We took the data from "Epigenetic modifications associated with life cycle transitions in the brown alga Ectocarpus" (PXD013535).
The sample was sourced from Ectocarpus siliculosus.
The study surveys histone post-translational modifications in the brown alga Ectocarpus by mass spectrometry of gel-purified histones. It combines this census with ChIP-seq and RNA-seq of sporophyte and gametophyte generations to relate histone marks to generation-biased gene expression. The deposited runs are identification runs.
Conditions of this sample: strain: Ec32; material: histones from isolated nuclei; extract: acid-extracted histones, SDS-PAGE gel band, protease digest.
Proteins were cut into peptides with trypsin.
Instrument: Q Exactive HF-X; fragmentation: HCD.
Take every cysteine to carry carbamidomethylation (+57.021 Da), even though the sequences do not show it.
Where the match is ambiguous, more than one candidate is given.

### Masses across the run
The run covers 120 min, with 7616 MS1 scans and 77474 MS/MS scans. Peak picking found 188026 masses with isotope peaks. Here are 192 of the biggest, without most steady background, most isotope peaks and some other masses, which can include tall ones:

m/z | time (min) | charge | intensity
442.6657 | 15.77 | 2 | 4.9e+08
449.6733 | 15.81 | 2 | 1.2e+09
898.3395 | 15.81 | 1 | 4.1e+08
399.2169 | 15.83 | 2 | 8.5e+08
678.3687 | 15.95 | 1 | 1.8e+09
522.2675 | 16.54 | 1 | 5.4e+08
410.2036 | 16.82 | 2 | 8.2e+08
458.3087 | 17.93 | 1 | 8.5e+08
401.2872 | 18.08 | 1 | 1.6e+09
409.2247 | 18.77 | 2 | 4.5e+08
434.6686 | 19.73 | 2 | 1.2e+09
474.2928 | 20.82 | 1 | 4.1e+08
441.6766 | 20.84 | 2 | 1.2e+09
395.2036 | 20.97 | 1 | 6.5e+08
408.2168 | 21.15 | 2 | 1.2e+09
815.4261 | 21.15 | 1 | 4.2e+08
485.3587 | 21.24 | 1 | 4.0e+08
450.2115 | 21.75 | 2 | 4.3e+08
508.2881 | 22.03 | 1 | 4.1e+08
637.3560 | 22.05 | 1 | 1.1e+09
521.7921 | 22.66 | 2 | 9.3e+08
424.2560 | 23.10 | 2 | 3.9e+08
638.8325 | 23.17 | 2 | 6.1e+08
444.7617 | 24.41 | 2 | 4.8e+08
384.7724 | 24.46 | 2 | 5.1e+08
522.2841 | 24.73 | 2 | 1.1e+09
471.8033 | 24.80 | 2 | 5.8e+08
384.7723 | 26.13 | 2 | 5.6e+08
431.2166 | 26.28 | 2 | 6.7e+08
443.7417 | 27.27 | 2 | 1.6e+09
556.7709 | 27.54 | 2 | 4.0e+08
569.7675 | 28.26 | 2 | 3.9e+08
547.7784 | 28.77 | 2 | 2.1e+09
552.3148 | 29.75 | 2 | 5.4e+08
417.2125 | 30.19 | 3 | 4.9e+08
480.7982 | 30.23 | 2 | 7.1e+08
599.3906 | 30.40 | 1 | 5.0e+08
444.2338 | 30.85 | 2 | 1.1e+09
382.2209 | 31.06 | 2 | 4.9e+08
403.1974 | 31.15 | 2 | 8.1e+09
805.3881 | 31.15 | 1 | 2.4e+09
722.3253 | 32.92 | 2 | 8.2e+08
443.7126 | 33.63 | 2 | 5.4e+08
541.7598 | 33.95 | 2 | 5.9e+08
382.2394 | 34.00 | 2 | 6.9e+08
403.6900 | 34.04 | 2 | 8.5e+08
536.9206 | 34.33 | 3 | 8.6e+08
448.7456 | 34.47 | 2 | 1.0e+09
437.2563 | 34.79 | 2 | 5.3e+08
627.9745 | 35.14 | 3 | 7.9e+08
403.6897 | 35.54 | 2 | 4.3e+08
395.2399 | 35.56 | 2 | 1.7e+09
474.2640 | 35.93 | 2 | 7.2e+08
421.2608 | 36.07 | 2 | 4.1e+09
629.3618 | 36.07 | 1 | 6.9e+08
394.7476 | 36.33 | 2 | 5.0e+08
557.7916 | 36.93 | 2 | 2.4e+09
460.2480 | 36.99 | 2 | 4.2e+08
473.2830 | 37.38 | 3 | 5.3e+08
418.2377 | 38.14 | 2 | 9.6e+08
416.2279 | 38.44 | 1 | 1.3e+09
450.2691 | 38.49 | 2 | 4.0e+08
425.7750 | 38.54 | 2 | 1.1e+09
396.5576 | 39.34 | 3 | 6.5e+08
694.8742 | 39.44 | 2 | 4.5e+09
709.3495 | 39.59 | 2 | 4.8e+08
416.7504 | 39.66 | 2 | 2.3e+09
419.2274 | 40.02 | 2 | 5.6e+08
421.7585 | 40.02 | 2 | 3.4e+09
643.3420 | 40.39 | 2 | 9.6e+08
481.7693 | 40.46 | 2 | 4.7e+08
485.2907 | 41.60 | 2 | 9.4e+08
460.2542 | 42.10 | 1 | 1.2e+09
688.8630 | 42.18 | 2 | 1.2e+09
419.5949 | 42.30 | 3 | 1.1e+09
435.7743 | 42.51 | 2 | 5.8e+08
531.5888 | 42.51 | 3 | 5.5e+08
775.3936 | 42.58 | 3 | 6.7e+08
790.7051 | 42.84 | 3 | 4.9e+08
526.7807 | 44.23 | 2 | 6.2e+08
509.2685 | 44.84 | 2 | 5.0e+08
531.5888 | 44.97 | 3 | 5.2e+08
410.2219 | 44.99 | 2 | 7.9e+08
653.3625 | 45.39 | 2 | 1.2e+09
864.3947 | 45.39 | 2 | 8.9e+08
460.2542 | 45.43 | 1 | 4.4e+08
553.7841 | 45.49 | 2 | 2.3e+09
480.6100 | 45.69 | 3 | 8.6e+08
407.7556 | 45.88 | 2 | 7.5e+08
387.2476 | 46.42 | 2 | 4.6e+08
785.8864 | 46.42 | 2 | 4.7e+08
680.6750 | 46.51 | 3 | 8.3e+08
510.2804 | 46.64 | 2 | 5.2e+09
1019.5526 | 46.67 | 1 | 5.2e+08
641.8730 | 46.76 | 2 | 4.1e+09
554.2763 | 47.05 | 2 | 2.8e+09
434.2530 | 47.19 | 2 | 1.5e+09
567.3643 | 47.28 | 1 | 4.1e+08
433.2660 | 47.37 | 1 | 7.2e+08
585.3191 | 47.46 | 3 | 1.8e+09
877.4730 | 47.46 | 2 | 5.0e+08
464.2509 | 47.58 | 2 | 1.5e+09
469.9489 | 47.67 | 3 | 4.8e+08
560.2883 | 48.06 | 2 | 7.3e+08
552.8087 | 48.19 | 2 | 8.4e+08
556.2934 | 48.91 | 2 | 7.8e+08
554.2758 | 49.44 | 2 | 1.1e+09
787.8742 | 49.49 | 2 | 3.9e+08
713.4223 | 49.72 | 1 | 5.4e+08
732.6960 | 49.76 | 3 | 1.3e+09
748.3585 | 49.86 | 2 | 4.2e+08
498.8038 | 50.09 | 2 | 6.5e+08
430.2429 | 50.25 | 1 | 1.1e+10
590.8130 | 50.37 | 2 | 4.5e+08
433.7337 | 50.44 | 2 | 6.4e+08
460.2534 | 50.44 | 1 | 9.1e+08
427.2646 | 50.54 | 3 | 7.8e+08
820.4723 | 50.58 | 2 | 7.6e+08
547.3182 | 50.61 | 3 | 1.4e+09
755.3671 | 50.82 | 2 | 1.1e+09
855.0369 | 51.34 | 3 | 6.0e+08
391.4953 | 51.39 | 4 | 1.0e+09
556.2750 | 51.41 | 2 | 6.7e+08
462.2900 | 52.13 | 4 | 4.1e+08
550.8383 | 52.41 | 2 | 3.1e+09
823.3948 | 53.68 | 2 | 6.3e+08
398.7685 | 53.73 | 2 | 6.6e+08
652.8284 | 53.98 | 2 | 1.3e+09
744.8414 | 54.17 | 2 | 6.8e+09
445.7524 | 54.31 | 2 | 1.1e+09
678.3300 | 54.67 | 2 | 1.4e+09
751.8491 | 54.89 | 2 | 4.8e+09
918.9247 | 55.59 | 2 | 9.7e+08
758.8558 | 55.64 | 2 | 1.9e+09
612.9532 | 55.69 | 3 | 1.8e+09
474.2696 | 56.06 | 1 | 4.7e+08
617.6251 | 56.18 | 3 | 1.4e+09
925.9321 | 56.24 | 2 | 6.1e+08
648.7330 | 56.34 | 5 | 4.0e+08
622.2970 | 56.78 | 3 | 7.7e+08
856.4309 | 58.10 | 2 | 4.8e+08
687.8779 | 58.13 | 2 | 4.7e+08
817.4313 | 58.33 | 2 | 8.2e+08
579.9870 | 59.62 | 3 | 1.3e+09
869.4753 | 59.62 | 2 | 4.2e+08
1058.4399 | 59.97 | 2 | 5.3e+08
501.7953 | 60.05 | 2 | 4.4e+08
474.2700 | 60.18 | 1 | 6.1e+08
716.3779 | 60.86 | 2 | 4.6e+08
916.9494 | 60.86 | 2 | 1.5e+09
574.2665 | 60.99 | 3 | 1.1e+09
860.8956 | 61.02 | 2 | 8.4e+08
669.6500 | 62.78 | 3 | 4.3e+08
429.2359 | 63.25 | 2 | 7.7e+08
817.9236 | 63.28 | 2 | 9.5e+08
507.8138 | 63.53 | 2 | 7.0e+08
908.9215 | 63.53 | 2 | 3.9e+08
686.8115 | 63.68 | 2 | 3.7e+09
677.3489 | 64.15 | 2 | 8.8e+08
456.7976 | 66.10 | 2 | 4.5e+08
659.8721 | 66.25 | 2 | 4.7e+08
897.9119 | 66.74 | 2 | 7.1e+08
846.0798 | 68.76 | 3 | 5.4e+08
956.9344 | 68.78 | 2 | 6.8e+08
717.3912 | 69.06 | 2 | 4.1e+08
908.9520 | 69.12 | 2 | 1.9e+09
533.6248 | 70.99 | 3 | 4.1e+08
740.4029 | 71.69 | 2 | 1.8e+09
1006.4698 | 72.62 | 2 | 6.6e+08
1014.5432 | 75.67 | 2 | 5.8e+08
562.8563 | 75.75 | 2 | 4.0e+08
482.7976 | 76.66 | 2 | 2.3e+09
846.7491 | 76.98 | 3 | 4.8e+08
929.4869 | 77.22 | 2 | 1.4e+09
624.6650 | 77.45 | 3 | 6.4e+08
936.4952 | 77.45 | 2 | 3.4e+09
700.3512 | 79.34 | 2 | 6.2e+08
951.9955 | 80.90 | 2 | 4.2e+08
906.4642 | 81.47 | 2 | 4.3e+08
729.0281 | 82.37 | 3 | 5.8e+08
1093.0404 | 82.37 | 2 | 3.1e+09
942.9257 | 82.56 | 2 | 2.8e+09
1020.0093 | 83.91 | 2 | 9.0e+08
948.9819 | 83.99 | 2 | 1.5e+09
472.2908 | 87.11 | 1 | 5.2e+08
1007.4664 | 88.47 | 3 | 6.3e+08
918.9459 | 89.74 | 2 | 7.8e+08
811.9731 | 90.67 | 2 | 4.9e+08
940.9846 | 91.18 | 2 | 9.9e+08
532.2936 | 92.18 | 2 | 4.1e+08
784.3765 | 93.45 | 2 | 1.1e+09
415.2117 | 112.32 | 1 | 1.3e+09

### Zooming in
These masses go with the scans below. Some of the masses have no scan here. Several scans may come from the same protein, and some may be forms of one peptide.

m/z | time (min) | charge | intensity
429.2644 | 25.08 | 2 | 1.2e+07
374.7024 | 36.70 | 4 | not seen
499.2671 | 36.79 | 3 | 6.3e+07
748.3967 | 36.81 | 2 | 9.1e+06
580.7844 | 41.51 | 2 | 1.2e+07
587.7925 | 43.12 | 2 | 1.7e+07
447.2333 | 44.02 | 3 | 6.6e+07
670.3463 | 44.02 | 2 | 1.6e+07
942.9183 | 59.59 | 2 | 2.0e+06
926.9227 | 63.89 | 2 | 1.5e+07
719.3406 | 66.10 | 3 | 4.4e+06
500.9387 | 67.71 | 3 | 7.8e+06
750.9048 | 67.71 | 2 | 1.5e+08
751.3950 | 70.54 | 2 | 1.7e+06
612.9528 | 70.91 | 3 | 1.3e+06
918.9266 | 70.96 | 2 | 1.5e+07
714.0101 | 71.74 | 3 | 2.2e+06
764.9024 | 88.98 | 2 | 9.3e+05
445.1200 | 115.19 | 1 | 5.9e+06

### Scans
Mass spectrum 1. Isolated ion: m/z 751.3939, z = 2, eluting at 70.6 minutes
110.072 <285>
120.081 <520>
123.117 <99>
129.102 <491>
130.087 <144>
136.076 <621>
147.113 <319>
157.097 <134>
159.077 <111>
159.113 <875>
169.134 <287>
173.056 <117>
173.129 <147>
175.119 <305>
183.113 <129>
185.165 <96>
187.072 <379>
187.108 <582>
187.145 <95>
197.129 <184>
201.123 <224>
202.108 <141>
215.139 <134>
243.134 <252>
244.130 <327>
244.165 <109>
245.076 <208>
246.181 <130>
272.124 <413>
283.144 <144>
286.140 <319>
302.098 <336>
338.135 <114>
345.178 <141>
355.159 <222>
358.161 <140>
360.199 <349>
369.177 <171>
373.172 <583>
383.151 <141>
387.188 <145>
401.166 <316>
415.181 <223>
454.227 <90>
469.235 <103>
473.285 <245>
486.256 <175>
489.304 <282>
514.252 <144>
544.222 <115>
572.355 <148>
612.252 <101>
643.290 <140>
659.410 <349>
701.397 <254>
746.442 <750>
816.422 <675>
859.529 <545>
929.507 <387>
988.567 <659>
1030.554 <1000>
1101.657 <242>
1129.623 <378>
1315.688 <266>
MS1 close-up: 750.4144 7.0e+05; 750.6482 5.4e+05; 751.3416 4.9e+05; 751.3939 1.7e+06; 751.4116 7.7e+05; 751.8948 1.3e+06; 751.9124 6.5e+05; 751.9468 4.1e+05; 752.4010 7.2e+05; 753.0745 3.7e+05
Annotation:
159.113 → a2
175.119 → y1
187.108 → b2
244.130 → b3
286.140 → int VGE
345.178 → a4
355.159 → b4-H2O
358.161 → int IDQ(deam)
360.199 → y4
373.172 → b4
387.188 → int GEVT
454.227 → b5-H2O
473.285 → y5
572.355 → y6
701.397 → y7
816.422 → y8
929.507 → y9
1030.554 → y10
1129.623 → y11
1315.688 → y13
Ranking:
1) SVGEVTIDQ(deam)VIGGAR 0.99
Source protein: Citrate synthase (Esi_0292_0040, D8LKC6)

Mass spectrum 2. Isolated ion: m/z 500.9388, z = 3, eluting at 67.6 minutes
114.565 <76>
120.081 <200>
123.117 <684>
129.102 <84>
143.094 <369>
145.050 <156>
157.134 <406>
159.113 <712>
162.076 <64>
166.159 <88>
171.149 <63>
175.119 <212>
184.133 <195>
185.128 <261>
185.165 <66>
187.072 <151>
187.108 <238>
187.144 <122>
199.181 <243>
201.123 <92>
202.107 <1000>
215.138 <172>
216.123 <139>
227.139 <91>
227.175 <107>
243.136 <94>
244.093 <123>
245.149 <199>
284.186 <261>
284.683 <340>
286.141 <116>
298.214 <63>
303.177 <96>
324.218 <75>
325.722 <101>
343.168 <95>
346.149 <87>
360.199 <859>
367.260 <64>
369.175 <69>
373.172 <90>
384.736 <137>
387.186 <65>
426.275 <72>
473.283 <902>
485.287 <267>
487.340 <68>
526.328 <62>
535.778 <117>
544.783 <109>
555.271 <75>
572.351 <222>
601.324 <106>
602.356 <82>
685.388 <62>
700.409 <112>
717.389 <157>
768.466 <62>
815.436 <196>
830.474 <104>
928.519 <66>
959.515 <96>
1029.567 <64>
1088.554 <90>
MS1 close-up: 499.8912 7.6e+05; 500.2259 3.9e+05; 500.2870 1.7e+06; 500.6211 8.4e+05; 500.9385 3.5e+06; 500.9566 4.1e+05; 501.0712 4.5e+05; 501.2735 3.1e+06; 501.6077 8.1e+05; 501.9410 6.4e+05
Compared with scan 1, the neutral mass is about 0.98 Da lighter. The peaks in common include that scan's b2, b4, y1, y4, y5 and y6. Moved by the same mass: scan 1's y7 to 700.409, y8 to 815.436, y9 to 928.519, y10 to 1029.567.
Annotation:
159.113 → a2
175.119 → y1
187.108 → b2
286.141 → int VGE
303.177 → y3
343.168 → y4-NH3
360.199 → y4
373.172 → b4
387.186 → int GEVT
473.283 → y5
572.351 → y6
700.409 → y7
815.436 → y8
928.519 → y9
1029.567 → y10
Ranking:
1) SVGEVTIDQVIGGAR 0.99
Source protein: Citrate synthase (Esi_0292_0040, D8LKC6)

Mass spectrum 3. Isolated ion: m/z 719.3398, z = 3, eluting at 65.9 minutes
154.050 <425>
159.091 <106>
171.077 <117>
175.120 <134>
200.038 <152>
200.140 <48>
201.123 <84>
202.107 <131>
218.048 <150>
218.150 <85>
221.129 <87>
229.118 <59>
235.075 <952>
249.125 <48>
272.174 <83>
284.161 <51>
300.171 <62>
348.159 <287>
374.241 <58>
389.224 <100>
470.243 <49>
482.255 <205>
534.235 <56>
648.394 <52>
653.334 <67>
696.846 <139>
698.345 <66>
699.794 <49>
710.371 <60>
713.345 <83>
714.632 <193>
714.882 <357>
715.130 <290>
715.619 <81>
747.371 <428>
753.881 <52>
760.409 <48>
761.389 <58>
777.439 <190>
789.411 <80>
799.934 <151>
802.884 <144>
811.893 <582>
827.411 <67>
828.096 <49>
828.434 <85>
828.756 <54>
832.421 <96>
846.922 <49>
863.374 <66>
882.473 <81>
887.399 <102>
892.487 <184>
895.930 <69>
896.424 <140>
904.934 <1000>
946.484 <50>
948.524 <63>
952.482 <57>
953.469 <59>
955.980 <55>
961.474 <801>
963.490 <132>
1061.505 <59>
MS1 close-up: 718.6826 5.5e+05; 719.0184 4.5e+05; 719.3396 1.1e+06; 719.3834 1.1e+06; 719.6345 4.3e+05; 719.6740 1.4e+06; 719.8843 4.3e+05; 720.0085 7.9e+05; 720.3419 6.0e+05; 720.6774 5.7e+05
Annotation:
159.091 → W immonium
171.077 → b2-CH4SO
175.120 → y1
201.123 → int LD-CO
229.118 → int LD
235.075 → b2
272.174 → int IW-CO
284.161 → b3-CH4SO
300.171 → int IW
348.159 → b3
389.224 → y6²⁺
470.243 → b4-CH4SO
482.255 → y8²⁺
534.235 → b4
648.394 → y5
653.334 → y11²⁺
696.846 → y12²⁺
713.345 → prec-H2O³⁺
747.371 → y13²⁺
760.409 → y6-NH3
777.439 → y6
802.884 → y14-H2O²⁺
811.893 → y14²⁺
895.930 → y15-H2O²⁺
896.424 → y15-NH3²⁺
904.934 → y15²⁺
946.484 → y8-NH3
961.474 → y16²⁺
1061.505 → y9-NH3
Ranking:
1) SM(ox)IWETSNLDADEGIRFR 0.99
Source protein: Citrate synthase (Esi_0292_0040, D8LKC6)

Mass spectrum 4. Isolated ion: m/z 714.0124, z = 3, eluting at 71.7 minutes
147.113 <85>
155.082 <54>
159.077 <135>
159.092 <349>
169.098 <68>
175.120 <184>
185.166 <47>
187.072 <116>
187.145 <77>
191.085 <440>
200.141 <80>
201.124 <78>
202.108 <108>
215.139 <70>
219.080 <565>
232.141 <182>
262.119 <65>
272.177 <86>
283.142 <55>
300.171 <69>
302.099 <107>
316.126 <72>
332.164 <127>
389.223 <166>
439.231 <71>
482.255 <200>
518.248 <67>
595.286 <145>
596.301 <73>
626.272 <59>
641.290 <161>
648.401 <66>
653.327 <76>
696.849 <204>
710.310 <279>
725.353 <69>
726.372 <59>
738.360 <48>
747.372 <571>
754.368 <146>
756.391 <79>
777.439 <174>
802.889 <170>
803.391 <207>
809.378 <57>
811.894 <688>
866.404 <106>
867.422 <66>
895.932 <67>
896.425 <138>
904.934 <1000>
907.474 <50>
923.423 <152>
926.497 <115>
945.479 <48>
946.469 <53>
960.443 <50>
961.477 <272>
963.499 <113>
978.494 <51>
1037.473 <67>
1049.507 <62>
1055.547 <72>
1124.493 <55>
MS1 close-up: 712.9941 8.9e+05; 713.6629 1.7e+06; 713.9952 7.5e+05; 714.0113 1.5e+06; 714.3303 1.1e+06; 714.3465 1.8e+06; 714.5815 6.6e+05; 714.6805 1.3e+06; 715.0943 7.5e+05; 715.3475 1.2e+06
Compared with scan 3, this peptide measures about 15.98 Da lighter. The peaks in common include that scan's y6²⁺, y8²⁺, y11²⁺, y12²⁺, y13²⁺, y14²⁺, y15²⁺ and y16²⁺. Moved by the same mass: scan 3's b4 to 518.248.
Annotation:
159.077 → int DA-CO
159.092 → W immonium
175.120 → y1
187.072 → int DA
191.085 → a2
219.080 → b2
272.177 → int IW-CO
300.171 → int IW
302.099 → int DAD
332.164 → b3
389.223 → y6²⁺
482.255 → y8²⁺
518.248 → b4
648.401 → y5
653.327 → y11²⁺
696.849 → y12²⁺
747.372 → y13²⁺
777.439 → y6
802.889 → y14-H2O²⁺
803.391 → y14-H2O²⁺ M+1
811.894 → y14²⁺
895.932 → y15-H2O²⁺
896.425 → y15-NH3²⁺
904.934 → y15²⁺
946.469 → y8-NH3
961.477 → y16²⁺
963.499 → y8
Ranking:
1) SMIWETSNLDADEGIRFR 0.99
Source protein: Citrate synthase (Esi_0292_0040, D8LKC6)

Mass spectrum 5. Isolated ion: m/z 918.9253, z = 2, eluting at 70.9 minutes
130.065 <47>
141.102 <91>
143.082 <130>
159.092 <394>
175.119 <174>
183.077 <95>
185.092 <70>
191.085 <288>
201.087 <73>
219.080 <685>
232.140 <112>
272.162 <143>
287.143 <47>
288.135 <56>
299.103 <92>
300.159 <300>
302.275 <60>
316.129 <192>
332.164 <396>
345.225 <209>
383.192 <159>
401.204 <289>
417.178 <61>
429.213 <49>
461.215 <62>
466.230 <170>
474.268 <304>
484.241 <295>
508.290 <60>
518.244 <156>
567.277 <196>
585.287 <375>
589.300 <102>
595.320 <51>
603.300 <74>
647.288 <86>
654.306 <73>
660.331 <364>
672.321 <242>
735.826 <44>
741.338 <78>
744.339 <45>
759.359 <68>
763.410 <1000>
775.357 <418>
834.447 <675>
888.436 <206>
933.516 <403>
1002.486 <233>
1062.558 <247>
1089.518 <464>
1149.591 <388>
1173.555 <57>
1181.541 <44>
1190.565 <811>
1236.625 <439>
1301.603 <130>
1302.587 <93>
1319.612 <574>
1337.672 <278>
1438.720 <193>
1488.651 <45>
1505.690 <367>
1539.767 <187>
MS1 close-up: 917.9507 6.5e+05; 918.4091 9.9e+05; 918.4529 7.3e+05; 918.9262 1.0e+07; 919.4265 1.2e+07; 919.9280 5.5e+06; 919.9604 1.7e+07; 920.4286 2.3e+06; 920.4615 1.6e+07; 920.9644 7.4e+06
Compared with scan 4, this peptide measures about 303.18 Da lighter. Recurring here: scan 4's b2, b3, b4 and y1. Moved by the same mass: scan 4's y5 to 345.225 (y3 here), y6 to 474.268 (y4 here), y8 to 660.331 (y6 here).
Annotation:
159.092 → W immonium
175.119 → y1
191.085 → a2
219.080 → b2
288.135 → int WE-CO
316.129 → int WE
332.164 → b3
345.225 → y3
417.178 → int WET
429.213 → int IWE
474.268 → y4
518.244 → b4
589.300 → y5
647.288 → b5
660.331 → y6
744.339 → y13-H2O²⁺
775.357 → y7
888.436 → y8
1002.486 → y9
1089.518 → y10
1190.565 → y11
1301.603 → y12-H2O
1302.587 → y12-NH3
1319.612 → y12
1488.651 → y13-NH3
1505.690 → y13
Ranking:
1) SMIWETSNLDADEGIR 0.99
Source protein: Citrate synthase (Esi_0292_0040, D8LKC6)

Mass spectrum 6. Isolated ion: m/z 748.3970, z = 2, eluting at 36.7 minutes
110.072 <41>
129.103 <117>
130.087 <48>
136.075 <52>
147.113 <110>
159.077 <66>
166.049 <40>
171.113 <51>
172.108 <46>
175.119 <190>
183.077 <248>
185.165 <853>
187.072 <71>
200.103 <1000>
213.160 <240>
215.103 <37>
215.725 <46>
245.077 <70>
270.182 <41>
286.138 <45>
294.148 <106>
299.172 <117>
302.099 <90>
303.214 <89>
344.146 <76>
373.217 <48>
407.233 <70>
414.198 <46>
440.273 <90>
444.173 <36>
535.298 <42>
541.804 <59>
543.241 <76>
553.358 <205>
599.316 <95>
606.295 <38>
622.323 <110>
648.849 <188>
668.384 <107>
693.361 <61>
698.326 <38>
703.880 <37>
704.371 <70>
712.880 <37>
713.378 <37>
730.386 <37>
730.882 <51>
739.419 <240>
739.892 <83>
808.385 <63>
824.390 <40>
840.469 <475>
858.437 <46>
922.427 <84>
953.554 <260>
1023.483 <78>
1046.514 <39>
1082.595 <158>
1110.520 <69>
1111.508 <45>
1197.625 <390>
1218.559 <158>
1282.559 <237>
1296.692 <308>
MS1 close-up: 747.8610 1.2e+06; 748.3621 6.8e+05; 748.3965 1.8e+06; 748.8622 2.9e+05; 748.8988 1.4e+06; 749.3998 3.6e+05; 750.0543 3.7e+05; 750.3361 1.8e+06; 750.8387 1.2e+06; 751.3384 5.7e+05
Annotation:
110.072 → H immonium
159.077 → int AD-CO
172.108 → a2
175.119 → y1
183.077 → b2-NH3
187.072 → int AD
200.103 → b2
215.103 → int VD
245.077 → int DE
299.172 → b3
303.214 → y2
344.146 → int VDE
414.198 → b4
440.273 → y3
541.804 → y9²⁺
543.241 → b5
553.358 → y4
599.316 → y10²⁺
648.849 → y11²⁺
668.384 → y5
703.880 → y12-H2O²⁺
704.371 → y12-NH3²⁺
712.880 → y12²⁺
713.378 → y12²⁺ M+1
739.419 → y6
840.469 → y7
953.554 → y8
1082.595 → y9
1197.625 → y10
1296.692 → y11
Ranking:
1) AQVDELTADLHKR 0.99
Source protein: Citrate synthase (Esi_0292_0040, D8LKC6)
Likely interfering peptide: VIGDSTNDASQLM(ox)K, 2+, precursor 747.86. Ions: y1 147.113, b2 213.160, b3 270.182, y2 294.148, y3 407.233, y5 622.323, y6 693.361, y7 808.385, y8 922.427, y9 1023.483, y12 1282.559

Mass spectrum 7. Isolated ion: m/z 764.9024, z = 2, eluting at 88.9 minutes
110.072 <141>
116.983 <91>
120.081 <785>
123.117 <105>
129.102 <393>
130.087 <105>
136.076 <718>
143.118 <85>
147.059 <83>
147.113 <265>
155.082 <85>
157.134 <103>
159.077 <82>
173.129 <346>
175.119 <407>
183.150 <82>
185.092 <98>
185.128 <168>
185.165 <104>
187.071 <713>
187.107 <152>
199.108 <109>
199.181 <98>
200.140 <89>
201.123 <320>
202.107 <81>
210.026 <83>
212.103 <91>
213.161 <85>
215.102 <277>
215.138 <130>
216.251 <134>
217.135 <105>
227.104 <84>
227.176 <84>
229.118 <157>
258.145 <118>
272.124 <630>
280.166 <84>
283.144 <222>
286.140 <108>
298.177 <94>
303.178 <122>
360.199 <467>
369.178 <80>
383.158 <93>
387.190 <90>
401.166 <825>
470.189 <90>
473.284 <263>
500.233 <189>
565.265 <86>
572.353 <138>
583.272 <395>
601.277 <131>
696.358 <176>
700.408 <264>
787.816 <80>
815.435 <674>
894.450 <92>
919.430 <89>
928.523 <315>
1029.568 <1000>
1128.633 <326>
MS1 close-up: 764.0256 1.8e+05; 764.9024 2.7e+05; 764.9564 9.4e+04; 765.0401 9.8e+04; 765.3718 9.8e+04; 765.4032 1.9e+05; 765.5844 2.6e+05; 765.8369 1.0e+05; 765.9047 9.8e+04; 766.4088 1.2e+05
Compared with scan 2, the neutral mass is about 28.00 Da heavier. The peaks in common include that scan's y3, y4, y5, y6, y7, y8, y9 and y10. Shifted by that mass: that scan's b2 to 215.102, b4 to 401.166.
Annotation:
159.077 → int GE-CO
173.129 → int VT-CO
175.119 → y1
185.165 → int VI-CO
187.071 → int GE
187.107 → a2
201.123 → int VT
213.161 → int VI
215.102 → b2
215.138 → int TI
229.118 → int EV
272.124 → b3
286.140 → int VGE
303.178 → y3
360.199 → y4
383.158 → b4-H2O
387.190 → int GEVT
401.166 → b4
473.284 → y5
500.233 → b5
572.353 → y6
583.272 → b6-H2O
601.277 → b6
696.358 → b7-H2O
700.408 → y7
815.435 → y8
928.523 → y9
1029.568 → y10
1128.633 → y11
Ranking:
1) (fo)-SVGEVTIDQVIGGAR 0.80
2) S(fo)VGEVTIDQVIGGAR 0.05
The site of the modification is ambiguous.
Source protein: Citrate synthase (Esi_0292_0040, D8LKC6)

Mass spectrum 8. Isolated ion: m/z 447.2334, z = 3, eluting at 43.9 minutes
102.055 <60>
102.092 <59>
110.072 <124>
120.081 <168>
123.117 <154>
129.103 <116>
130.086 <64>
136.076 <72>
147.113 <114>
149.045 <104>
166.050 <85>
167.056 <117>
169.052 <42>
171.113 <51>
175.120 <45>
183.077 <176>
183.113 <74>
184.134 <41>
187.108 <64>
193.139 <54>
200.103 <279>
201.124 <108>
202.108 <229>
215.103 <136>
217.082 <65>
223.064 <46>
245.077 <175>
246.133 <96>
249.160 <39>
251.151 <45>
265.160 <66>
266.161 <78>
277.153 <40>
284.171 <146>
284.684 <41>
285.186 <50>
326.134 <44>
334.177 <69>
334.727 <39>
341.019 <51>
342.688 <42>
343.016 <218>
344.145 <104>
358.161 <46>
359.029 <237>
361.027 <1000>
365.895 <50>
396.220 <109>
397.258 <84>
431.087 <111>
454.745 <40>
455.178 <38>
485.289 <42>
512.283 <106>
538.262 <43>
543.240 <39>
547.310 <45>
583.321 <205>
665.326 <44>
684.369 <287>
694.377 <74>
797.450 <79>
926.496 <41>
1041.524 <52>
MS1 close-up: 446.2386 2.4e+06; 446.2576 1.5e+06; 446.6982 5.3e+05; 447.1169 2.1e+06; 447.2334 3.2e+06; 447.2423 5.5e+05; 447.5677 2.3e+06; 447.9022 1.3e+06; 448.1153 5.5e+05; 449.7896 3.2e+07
Compared with scan 6, this peptide measures about 156.10 Da lighter. The peaks in common include that scan's b2 and b5. Moved by the same mass: scan 6's y2 to 147.113 (y1 here), y3 to 284.171 (y2 here), y4 to 397.258 (y3 here), y5 to 512.283 (y4 here), y6 to 583.321 (y5 here).
Annotation:
102.055 → E immonium
110.072 → H immonium
129.103 → y1-H2O
130.086 → y1-NH3
147.113 → y1
183.077 → b2-NH3
200.103 → b2
266.161 → y2-H2O
284.171 → y2
326.134 → int VDE-H2O
334.177 → y6-NH3²⁺
342.688 → y6²⁺
344.145 → int VDE
358.161 → int DEL
397.258 → y3
454.745 → y8-H2O²⁺
512.283 → y4
543.240 → b5
583.321 → y5
684.369 → y6
797.450 → y7
926.496 → y8
1041.524 → y9
Ranking:
1) AQVDELTADLHK 0.99
Source protein: Citrate synthase (Esi_0292_0040, D8LKC6)

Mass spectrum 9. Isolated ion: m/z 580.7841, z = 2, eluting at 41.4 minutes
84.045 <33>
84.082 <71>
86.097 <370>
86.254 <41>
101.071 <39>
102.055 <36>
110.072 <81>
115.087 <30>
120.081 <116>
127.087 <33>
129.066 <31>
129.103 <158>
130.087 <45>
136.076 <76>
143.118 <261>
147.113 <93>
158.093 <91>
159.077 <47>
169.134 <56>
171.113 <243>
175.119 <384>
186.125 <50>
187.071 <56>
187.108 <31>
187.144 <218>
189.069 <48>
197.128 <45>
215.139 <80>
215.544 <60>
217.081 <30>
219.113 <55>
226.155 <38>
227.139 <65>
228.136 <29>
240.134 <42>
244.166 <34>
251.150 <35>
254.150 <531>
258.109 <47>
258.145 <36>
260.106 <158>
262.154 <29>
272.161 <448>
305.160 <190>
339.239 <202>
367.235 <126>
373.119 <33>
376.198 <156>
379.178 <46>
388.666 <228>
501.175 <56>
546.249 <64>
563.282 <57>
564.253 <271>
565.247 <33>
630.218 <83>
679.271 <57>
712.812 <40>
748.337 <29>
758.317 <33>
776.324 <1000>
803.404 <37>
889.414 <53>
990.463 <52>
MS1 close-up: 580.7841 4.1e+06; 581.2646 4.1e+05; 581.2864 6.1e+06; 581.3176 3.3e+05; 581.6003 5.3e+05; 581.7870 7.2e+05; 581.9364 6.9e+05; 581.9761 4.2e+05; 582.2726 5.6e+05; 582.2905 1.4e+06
Annotation:
84.045 → E-H2O immonium
84.082 → K-NH3 immonium
86.097 → L/I immonium
101.071 → Q immonium
102.055 → E immonium
129.103 → y1-H2O
130.087 → y1-NH3
143.118 → a2
147.113 → y1
171.113 → b2
187.144 → int LT-CO
197.128 → int LT-H2O
215.139 → int LT
244.166 → a3
254.150 → b3-H2O
258.109 → int QE
258.145 → y2-H2O
272.161 → b3
367.235 → b4-H2O
373.119 → int PDC
388.666 → y6²⁺
501.175 → int PDCQ
630.218 → int PDCQE
679.271 → y5
758.317 → y6-H2O
776.324 → y6
889.414 → y7
990.463 → y8
Ranking:
1) GLTIPDCQEK 0.99
Source protein: Citrate synthase (Esi_0292_0040, D8LKC6)

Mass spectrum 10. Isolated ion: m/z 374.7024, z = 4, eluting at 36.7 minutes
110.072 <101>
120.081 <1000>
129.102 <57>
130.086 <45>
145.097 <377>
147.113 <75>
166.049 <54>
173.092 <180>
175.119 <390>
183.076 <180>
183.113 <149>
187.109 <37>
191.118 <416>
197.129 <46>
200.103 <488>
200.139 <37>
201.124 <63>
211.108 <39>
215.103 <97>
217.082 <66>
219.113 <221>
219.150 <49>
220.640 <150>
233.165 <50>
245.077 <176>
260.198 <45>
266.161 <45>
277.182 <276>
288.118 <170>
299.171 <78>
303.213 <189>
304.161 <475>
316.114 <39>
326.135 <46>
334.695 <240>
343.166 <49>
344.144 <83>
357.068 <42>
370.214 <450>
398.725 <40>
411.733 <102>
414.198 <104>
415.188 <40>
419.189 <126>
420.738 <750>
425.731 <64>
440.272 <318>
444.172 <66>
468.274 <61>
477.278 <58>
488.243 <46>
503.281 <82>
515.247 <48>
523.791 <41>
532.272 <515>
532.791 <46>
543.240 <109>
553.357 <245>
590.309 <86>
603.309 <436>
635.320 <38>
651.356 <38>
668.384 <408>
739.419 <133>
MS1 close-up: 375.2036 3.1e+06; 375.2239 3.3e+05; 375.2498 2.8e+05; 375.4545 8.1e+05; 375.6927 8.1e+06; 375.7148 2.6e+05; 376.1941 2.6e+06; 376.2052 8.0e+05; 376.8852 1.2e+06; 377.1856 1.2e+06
The same neutral mass as scan 6, at another charge and at about the same time. Shared peaks include that scan's b4, b5, y1, y2, y3, y4, y5 and y6.
Annotation:
110.072 → H immonium
145.097 → int TA-CO
173.092 → int TA
175.119 → y1
183.076 → b2-NH3
187.109 → int VD-CO
200.103 → b2
215.103 → int VD
217.082 → int DE-CO
220.640 → y3²⁺
245.077 → int DE
266.161 → int HK
277.182 → y4²⁺
288.118 → int TAD
299.171 → b3
303.213 → y2
326.135 → int VDE-H2O
334.695 → y5²⁺
344.144 → int VDE
370.214 → y6²⁺
411.733 → y7-H2O²⁺
414.198 → b4
420.738 → y7²⁺
440.272 → y3
468.274 → y8-H2O²⁺
477.278 → y8²⁺
515.247 → a5
532.791 → y9-H2O²⁺
543.240 → b5
553.357 → y4
590.309 → y10-H2O²⁺
651.356 → y5-NH3
668.384 → y5
739.419 → y6
Ranking:
1) AQVDELTADLHKR 0.99
Source protein: Citrate synthase (Esi_0292_0040, D8LKC6)

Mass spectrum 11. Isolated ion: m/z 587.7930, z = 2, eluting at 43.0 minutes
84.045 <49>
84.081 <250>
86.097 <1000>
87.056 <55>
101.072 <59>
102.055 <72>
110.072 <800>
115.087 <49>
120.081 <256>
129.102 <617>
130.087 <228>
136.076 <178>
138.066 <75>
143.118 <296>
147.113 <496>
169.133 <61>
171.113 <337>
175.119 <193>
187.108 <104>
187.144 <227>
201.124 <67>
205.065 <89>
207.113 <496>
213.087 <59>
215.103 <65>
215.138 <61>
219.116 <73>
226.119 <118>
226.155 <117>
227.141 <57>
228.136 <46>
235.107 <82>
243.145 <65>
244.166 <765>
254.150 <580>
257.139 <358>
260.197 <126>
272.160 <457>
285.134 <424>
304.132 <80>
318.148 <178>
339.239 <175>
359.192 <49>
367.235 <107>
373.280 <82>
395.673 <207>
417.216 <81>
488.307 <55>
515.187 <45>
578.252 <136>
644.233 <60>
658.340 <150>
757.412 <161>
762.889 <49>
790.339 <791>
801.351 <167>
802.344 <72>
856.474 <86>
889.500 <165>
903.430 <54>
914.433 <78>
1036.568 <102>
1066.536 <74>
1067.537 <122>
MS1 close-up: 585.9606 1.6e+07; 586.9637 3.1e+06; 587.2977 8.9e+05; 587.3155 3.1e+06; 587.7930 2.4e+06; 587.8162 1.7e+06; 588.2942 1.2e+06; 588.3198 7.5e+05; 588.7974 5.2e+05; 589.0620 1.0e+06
Compared with scan 9, this peptide measures about 14.02 Da heavier. The peaks in common include that scan's b2, b3 and y1. Moved by the same mass, divided by the ion's charge: that scan's y6 to 790.339, y6²⁺ to 395.673, y7 to 903.430.
Annotation:
84.045 → Q-NH3 immonium
84.081 → K-NH3 immonium
86.097 → L/I immonium
101.072 → Q immonium
129.102 → y1-H2O
130.087 → y1-NH3
143.118 → a2
147.113 → y1
171.113 → b2
187.144 → int LT-CO
213.087 → int PD
215.138 → int LT
244.166 → a3
254.150 → b3-H2O
272.160 → b3
367.235 → b4-H2O
395.673 → y6²⁺
644.233 → int PDCQE(me)
790.339 → y6
903.430 → y7
Ranking:
1) GLTIPDCQE(me)K 0.80
2) GLTIPD(me)CQEK 0.05
The site of the modification is ambiguous.
Source protein: Citrate synthase (Esi_0292_0040, D8LKC6)

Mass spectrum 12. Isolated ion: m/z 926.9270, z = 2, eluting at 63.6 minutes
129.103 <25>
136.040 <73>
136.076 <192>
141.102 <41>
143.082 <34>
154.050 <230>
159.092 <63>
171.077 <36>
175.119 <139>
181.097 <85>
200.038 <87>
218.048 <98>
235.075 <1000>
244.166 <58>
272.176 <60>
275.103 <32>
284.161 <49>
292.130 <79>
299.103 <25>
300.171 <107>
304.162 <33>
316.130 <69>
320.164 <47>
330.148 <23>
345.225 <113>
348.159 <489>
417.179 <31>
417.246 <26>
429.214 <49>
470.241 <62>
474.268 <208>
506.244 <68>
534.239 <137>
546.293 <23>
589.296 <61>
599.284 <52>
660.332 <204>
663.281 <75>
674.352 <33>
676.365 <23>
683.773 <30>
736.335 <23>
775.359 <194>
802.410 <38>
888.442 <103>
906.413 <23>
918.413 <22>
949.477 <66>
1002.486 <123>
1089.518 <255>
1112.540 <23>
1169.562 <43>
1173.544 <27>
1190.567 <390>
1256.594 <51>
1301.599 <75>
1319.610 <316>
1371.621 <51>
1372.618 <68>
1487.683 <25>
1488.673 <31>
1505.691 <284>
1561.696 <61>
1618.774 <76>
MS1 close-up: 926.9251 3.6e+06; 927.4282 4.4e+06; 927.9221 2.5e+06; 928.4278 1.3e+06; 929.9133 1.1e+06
Against scan 5, the neutral mass is about 16.00 Da heavier. Shared peaks include scan 5's y6, y7, y8, y9, y10, y11, y12 and y13. Shifted by that mass: scan 5's b3 to 348.159, b4 to 534.239, b5 to 663.281.
Annotation:
159.092 → W immonium
171.077 → b2-CH4SO
175.119 → y1
235.075 → b2
272.176 → int IW-CO
284.161 → b3-CH4SO
300.171 → int IW
316.130 → int WE
320.164 → a3
330.148 → b3-H2O
345.225 → y3
348.159 → b3
417.179 → int WET
429.214 → int IWE
470.241 → b4-CH4SO
474.268 → y4
506.244 → a4
534.239 → b4
589.296 → y5
599.284 → b5-CH4SO
660.332 → y6
663.281 → b5
775.359 → y7
888.442 → y8
918.413 → prec-NH3²⁺
1002.486 → y9
1089.518 → y10
1173.544 → y11-NH3
1190.567 → y11
1301.599 → y12-H2O
1319.610 → y12
1487.683 → y13-H2O
1488.673 → y13-NH3
1505.691 → y13
1618.774 → y14
Ranking:
1) SM(ox)IWETSNLDADEGIR 0.99
Source protein: Citrate synthase (Esi_0292_0040, D8LKC6)

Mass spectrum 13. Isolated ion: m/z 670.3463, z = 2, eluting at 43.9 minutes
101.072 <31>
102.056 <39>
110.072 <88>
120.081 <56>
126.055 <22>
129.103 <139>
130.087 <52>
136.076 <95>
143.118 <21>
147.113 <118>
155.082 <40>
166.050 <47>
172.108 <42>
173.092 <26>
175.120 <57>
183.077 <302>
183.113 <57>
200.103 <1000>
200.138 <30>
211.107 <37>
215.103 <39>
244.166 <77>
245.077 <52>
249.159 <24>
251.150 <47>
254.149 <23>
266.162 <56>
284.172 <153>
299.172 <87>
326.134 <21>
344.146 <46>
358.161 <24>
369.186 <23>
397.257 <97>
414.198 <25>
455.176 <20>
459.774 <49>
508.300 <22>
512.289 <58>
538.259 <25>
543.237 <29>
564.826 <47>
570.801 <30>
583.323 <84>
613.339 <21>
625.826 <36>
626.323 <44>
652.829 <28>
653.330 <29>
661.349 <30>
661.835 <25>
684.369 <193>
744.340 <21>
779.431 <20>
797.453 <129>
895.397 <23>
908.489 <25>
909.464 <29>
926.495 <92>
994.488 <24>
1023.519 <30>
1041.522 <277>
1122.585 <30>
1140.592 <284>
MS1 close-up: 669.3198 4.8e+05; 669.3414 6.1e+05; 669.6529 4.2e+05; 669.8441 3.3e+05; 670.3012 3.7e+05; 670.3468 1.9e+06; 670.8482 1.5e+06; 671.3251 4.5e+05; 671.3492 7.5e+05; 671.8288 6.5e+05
The same neutral mass as scan 8, in a different charge state and at about the same time. Recurring here: scan 8's y2, y3, y4, y5, y6, y7, y8 and y9.
Annotation:
101.072 → Q immonium
102.056 → E immonium
110.072 → H immonium
129.103 → y1-H2O
130.087 → y1-NH3
147.113 → y1
155.082 → int TA-H2O
172.108 → a2
173.092 → int TA
183.077 → b2-NH3
200.103 → b2
215.103 → int VD
245.077 → int DE
251.150 → int LH
266.162 → y2-H2O
284.172 → y2
299.172 → b3
326.134 → int VDE-H2O
344.146 → int VDE
358.161 → int DEL
397.257 → y3
414.198 → b4
512.289 → y4
543.237 → b5
570.801 → y10²⁺
583.323 → y5
625.826 → y11-H2O²⁺
626.323 → y11-H2O²⁺ M+1
661.349 → prec-H2O²⁺
661.835 → prec-NH3²⁺
684.369 → y6
797.453 → y7
908.489 → y8-H2O
909.464 → y8-NH3
926.495 → y8
1023.519 → y9-H2O
1041.522 → y9
1122.585 → y10-H2O
1140.592 → y10
Ranking:
1) AQVDELTADLHK 0.99
Source protein: Citrate synthase (Esi_0292_0040, D8LKC6)

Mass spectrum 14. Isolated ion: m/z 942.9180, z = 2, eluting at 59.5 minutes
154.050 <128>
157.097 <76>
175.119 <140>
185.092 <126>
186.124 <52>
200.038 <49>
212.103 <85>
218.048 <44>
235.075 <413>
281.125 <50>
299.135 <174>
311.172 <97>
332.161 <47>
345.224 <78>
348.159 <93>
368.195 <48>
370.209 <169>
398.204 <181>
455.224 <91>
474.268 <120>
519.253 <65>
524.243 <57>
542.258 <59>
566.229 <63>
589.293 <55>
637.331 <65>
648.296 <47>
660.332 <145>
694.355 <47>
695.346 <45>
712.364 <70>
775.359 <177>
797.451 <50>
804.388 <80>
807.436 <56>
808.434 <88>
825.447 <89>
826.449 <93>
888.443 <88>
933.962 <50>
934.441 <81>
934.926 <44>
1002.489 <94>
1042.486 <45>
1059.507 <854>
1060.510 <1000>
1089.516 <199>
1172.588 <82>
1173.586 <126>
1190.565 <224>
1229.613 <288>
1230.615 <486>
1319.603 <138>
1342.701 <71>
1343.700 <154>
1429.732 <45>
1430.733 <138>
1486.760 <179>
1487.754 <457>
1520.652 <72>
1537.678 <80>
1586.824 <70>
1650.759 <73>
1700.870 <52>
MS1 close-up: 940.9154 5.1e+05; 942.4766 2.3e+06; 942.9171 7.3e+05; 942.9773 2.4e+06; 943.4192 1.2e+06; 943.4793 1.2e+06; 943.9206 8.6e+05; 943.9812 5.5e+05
Compared with scan 12, this peptide measures about 31.98 Da heavier. The peaks in common include that scan's y5, y6, y7, y8, y9, y10, y11 and y12. Moved by the same mass: that scan's b4 to 566.229, y13 to 1537.678, y14 to 1650.759.
Annotation:
175.119 → y1
235.075 → b2
345.224 → y3
348.159 → b3
474.268 → y4
566.229 → b4
589.293 → y5
660.332 → y6
775.359 → y7
888.443 → y8
1002.489 → y9
1089.516 → y10
1190.565 → y11
1319.603 → y12
1520.652 → y13-NH3
1537.678 → y13
1650.759 → y14
Ranking:
1) SM(ox)IW(diox)ETSNLDADEGIR 0.90
Source protein: Citrate synthase (Esi_0292_0040, D8LKC6)

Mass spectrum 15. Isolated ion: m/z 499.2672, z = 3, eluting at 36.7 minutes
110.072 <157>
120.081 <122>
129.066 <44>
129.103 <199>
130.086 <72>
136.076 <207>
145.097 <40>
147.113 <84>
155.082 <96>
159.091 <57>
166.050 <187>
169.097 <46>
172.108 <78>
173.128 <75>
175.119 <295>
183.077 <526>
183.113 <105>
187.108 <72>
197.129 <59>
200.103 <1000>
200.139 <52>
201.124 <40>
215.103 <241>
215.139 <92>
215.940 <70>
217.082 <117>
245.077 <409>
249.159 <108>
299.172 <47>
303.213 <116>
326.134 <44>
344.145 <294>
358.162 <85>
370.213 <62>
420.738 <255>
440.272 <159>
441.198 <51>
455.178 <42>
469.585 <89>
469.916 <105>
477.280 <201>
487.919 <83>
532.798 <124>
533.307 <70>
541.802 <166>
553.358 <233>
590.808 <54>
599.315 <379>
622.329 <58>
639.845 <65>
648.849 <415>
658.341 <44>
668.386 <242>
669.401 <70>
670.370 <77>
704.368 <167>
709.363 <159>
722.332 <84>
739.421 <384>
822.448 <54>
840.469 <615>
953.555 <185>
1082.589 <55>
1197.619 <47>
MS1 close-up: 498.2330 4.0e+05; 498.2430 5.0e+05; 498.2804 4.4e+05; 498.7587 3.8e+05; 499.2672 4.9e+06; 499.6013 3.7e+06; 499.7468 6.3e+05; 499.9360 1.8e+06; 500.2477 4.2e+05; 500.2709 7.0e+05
The same neutral mass as scan 6, in a different charge state and at about the same time. Shared peaks include scan 6's y6, y7, y8, y9, y9²⁺, y10, y10²⁺ and y11²⁺.
Annotation:
110.072 → H immonium
172.108 → a2
175.119 → y1
183.077 → b2-NH3
187.108 → int VD-CO
197.129 → int LT-H2O
200.103 → b2
215.103 → int VD
215.139 → int LT
217.082 → int DE-CO
245.077 → int DE
299.172 → b3
303.213 → y2
326.134 → int VDE-H2O
344.145 → int VDE
358.162 → int DEL
370.213 → y6²⁺
420.738 → y7²⁺
440.272 → y3
477.280 → y8²⁺
532.798 → y9-H2O²⁺
541.802 → y9²⁺
553.358 → y4
590.808 → y10-NH3²⁺
599.315 → y10²⁺
639.845 → y11-H2O²⁺
648.849 → y11²⁺
668.386 → y5
704.368 → y12-NH3²⁺
739.421 → y6
840.469 → y7
953.555 → y8
1082.589 → y9
1197.619 → y10
Ranking:
1) AQVDELTADLHKR 0.99
Source protein: Citrate synthase (Esi_0292_0040, D8LKC6)

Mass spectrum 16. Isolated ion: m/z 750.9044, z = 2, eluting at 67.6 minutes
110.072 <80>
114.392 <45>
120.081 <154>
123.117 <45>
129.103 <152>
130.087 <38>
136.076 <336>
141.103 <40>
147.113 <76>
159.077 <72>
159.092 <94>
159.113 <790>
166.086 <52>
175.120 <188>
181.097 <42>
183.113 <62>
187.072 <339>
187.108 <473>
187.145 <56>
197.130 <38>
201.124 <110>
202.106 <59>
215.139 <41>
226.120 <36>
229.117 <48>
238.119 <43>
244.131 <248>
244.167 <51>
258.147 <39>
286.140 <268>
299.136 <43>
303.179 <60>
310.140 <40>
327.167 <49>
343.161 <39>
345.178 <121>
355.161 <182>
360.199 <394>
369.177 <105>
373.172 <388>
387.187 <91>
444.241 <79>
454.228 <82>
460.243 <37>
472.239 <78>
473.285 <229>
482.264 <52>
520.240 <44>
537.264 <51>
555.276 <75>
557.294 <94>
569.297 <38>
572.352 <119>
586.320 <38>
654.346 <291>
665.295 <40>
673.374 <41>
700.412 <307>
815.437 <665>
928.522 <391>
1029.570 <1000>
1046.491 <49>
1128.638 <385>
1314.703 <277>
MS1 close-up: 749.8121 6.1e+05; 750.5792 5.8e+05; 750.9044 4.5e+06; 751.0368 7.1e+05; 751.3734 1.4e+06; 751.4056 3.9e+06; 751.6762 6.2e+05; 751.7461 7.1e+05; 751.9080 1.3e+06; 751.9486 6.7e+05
The same neutral mass as scan 2, at another charge and at about the same time. The peaks in common include that scan's y3, y4, y5, y6, y7, y8, y9 and y10.
Annotation:
159.077 → int GE-CO
159.113 → a2
175.120 → y1
183.113 → int VT-H2O
187.072 → int GE
187.108 → b2
187.145 → int TI-CO
197.130 → int TI-H2O
201.124 → int VT
215.139 → int TI
226.120 → b3-H2O
229.117 → int EV
244.131 → b3
286.140 → int VGE
303.179 → y3
343.161 → int DQV
345.178 → a4
355.161 → b4-H2O
360.199 → y4
373.172 → b4
387.187 → int GEVT
454.228 → b5-H2O
472.239 → b5
473.285 → y5
555.276 → b6-H2O
572.352 → y6
700.412 → y7
815.437 → y8
928.522 → y9
1029.570 → y10
1128.638 → y11
1314.703 → y13
Ranking:
1) SVGEVTIDQVIGGAR 0.99
Source protein: Citrate synthase (Esi_0292_0040, D8LKC6)

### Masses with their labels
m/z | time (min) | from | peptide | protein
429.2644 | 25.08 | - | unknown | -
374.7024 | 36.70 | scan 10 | AQVDELTADLHKR | Citrate synthase (D8LKC6)
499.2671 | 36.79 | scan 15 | AQVDELTADLHKR | Citrate synthase (D8LKC6)
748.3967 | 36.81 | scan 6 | AQVDELTADLHKR | Citrate synthase (D8LKC6)
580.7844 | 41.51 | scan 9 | GLTIPDCQEK | Citrate synthase (D8LKC6)
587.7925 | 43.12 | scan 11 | GLTIPDCQE(me)K (site uncertain) | Citrate synthase (D8LKC6)
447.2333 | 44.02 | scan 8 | AQVDELTADLHK | Citrate synthase (D8LKC6)
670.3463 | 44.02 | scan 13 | AQVDELTADLHK | Citrate synthase (D8LKC6)
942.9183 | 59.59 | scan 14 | SM(ox)IW(diox)ETSNLDADEGIR | Citrate synthase (D8LKC6)
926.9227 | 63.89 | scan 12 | SM(ox)IWETSNLDADEGIR | Citrate synthase (D8LKC6)
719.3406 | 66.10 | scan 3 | SM(ox)IWETSNLDADEGIRFR | Citrate synthase (D8LKC6)
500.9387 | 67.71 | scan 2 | SVGEVTIDQVIGGAR | Citrate synthase (D8LKC6)
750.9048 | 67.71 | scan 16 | SVGEVTIDQVIGGAR | Citrate synthase (D8LKC6)
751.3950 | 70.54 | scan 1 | SVGEVTIDQ(deam)VIGGAR | Citrate synthase (D8LKC6)
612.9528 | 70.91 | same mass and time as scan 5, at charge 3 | SMIWETSNLDADEGIR | Citrate synthase (D8LKC6)
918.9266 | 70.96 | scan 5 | SMIWETSNLDADEGIR | Citrate synthase (D8LKC6)
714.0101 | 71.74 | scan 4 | SMIWETSNLDADEGIRFR | Citrate synthase (D8LKC6)
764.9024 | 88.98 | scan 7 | (fo)-SVGEVTIDQVIGGAR (site uncertain) | Citrate synthase (D8LKC6)
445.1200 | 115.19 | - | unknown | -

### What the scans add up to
- Scans 1, 2, 3, 4, 5, 6, 7, 8, 9, 10, 11, 12, 13, 14, 15 and 16: 6 peptides of Citrate synthase (Esi_0292_0040, D8LKC6). These scans cover residues 55-69, 73-100 and 128-140 of its 194 residues.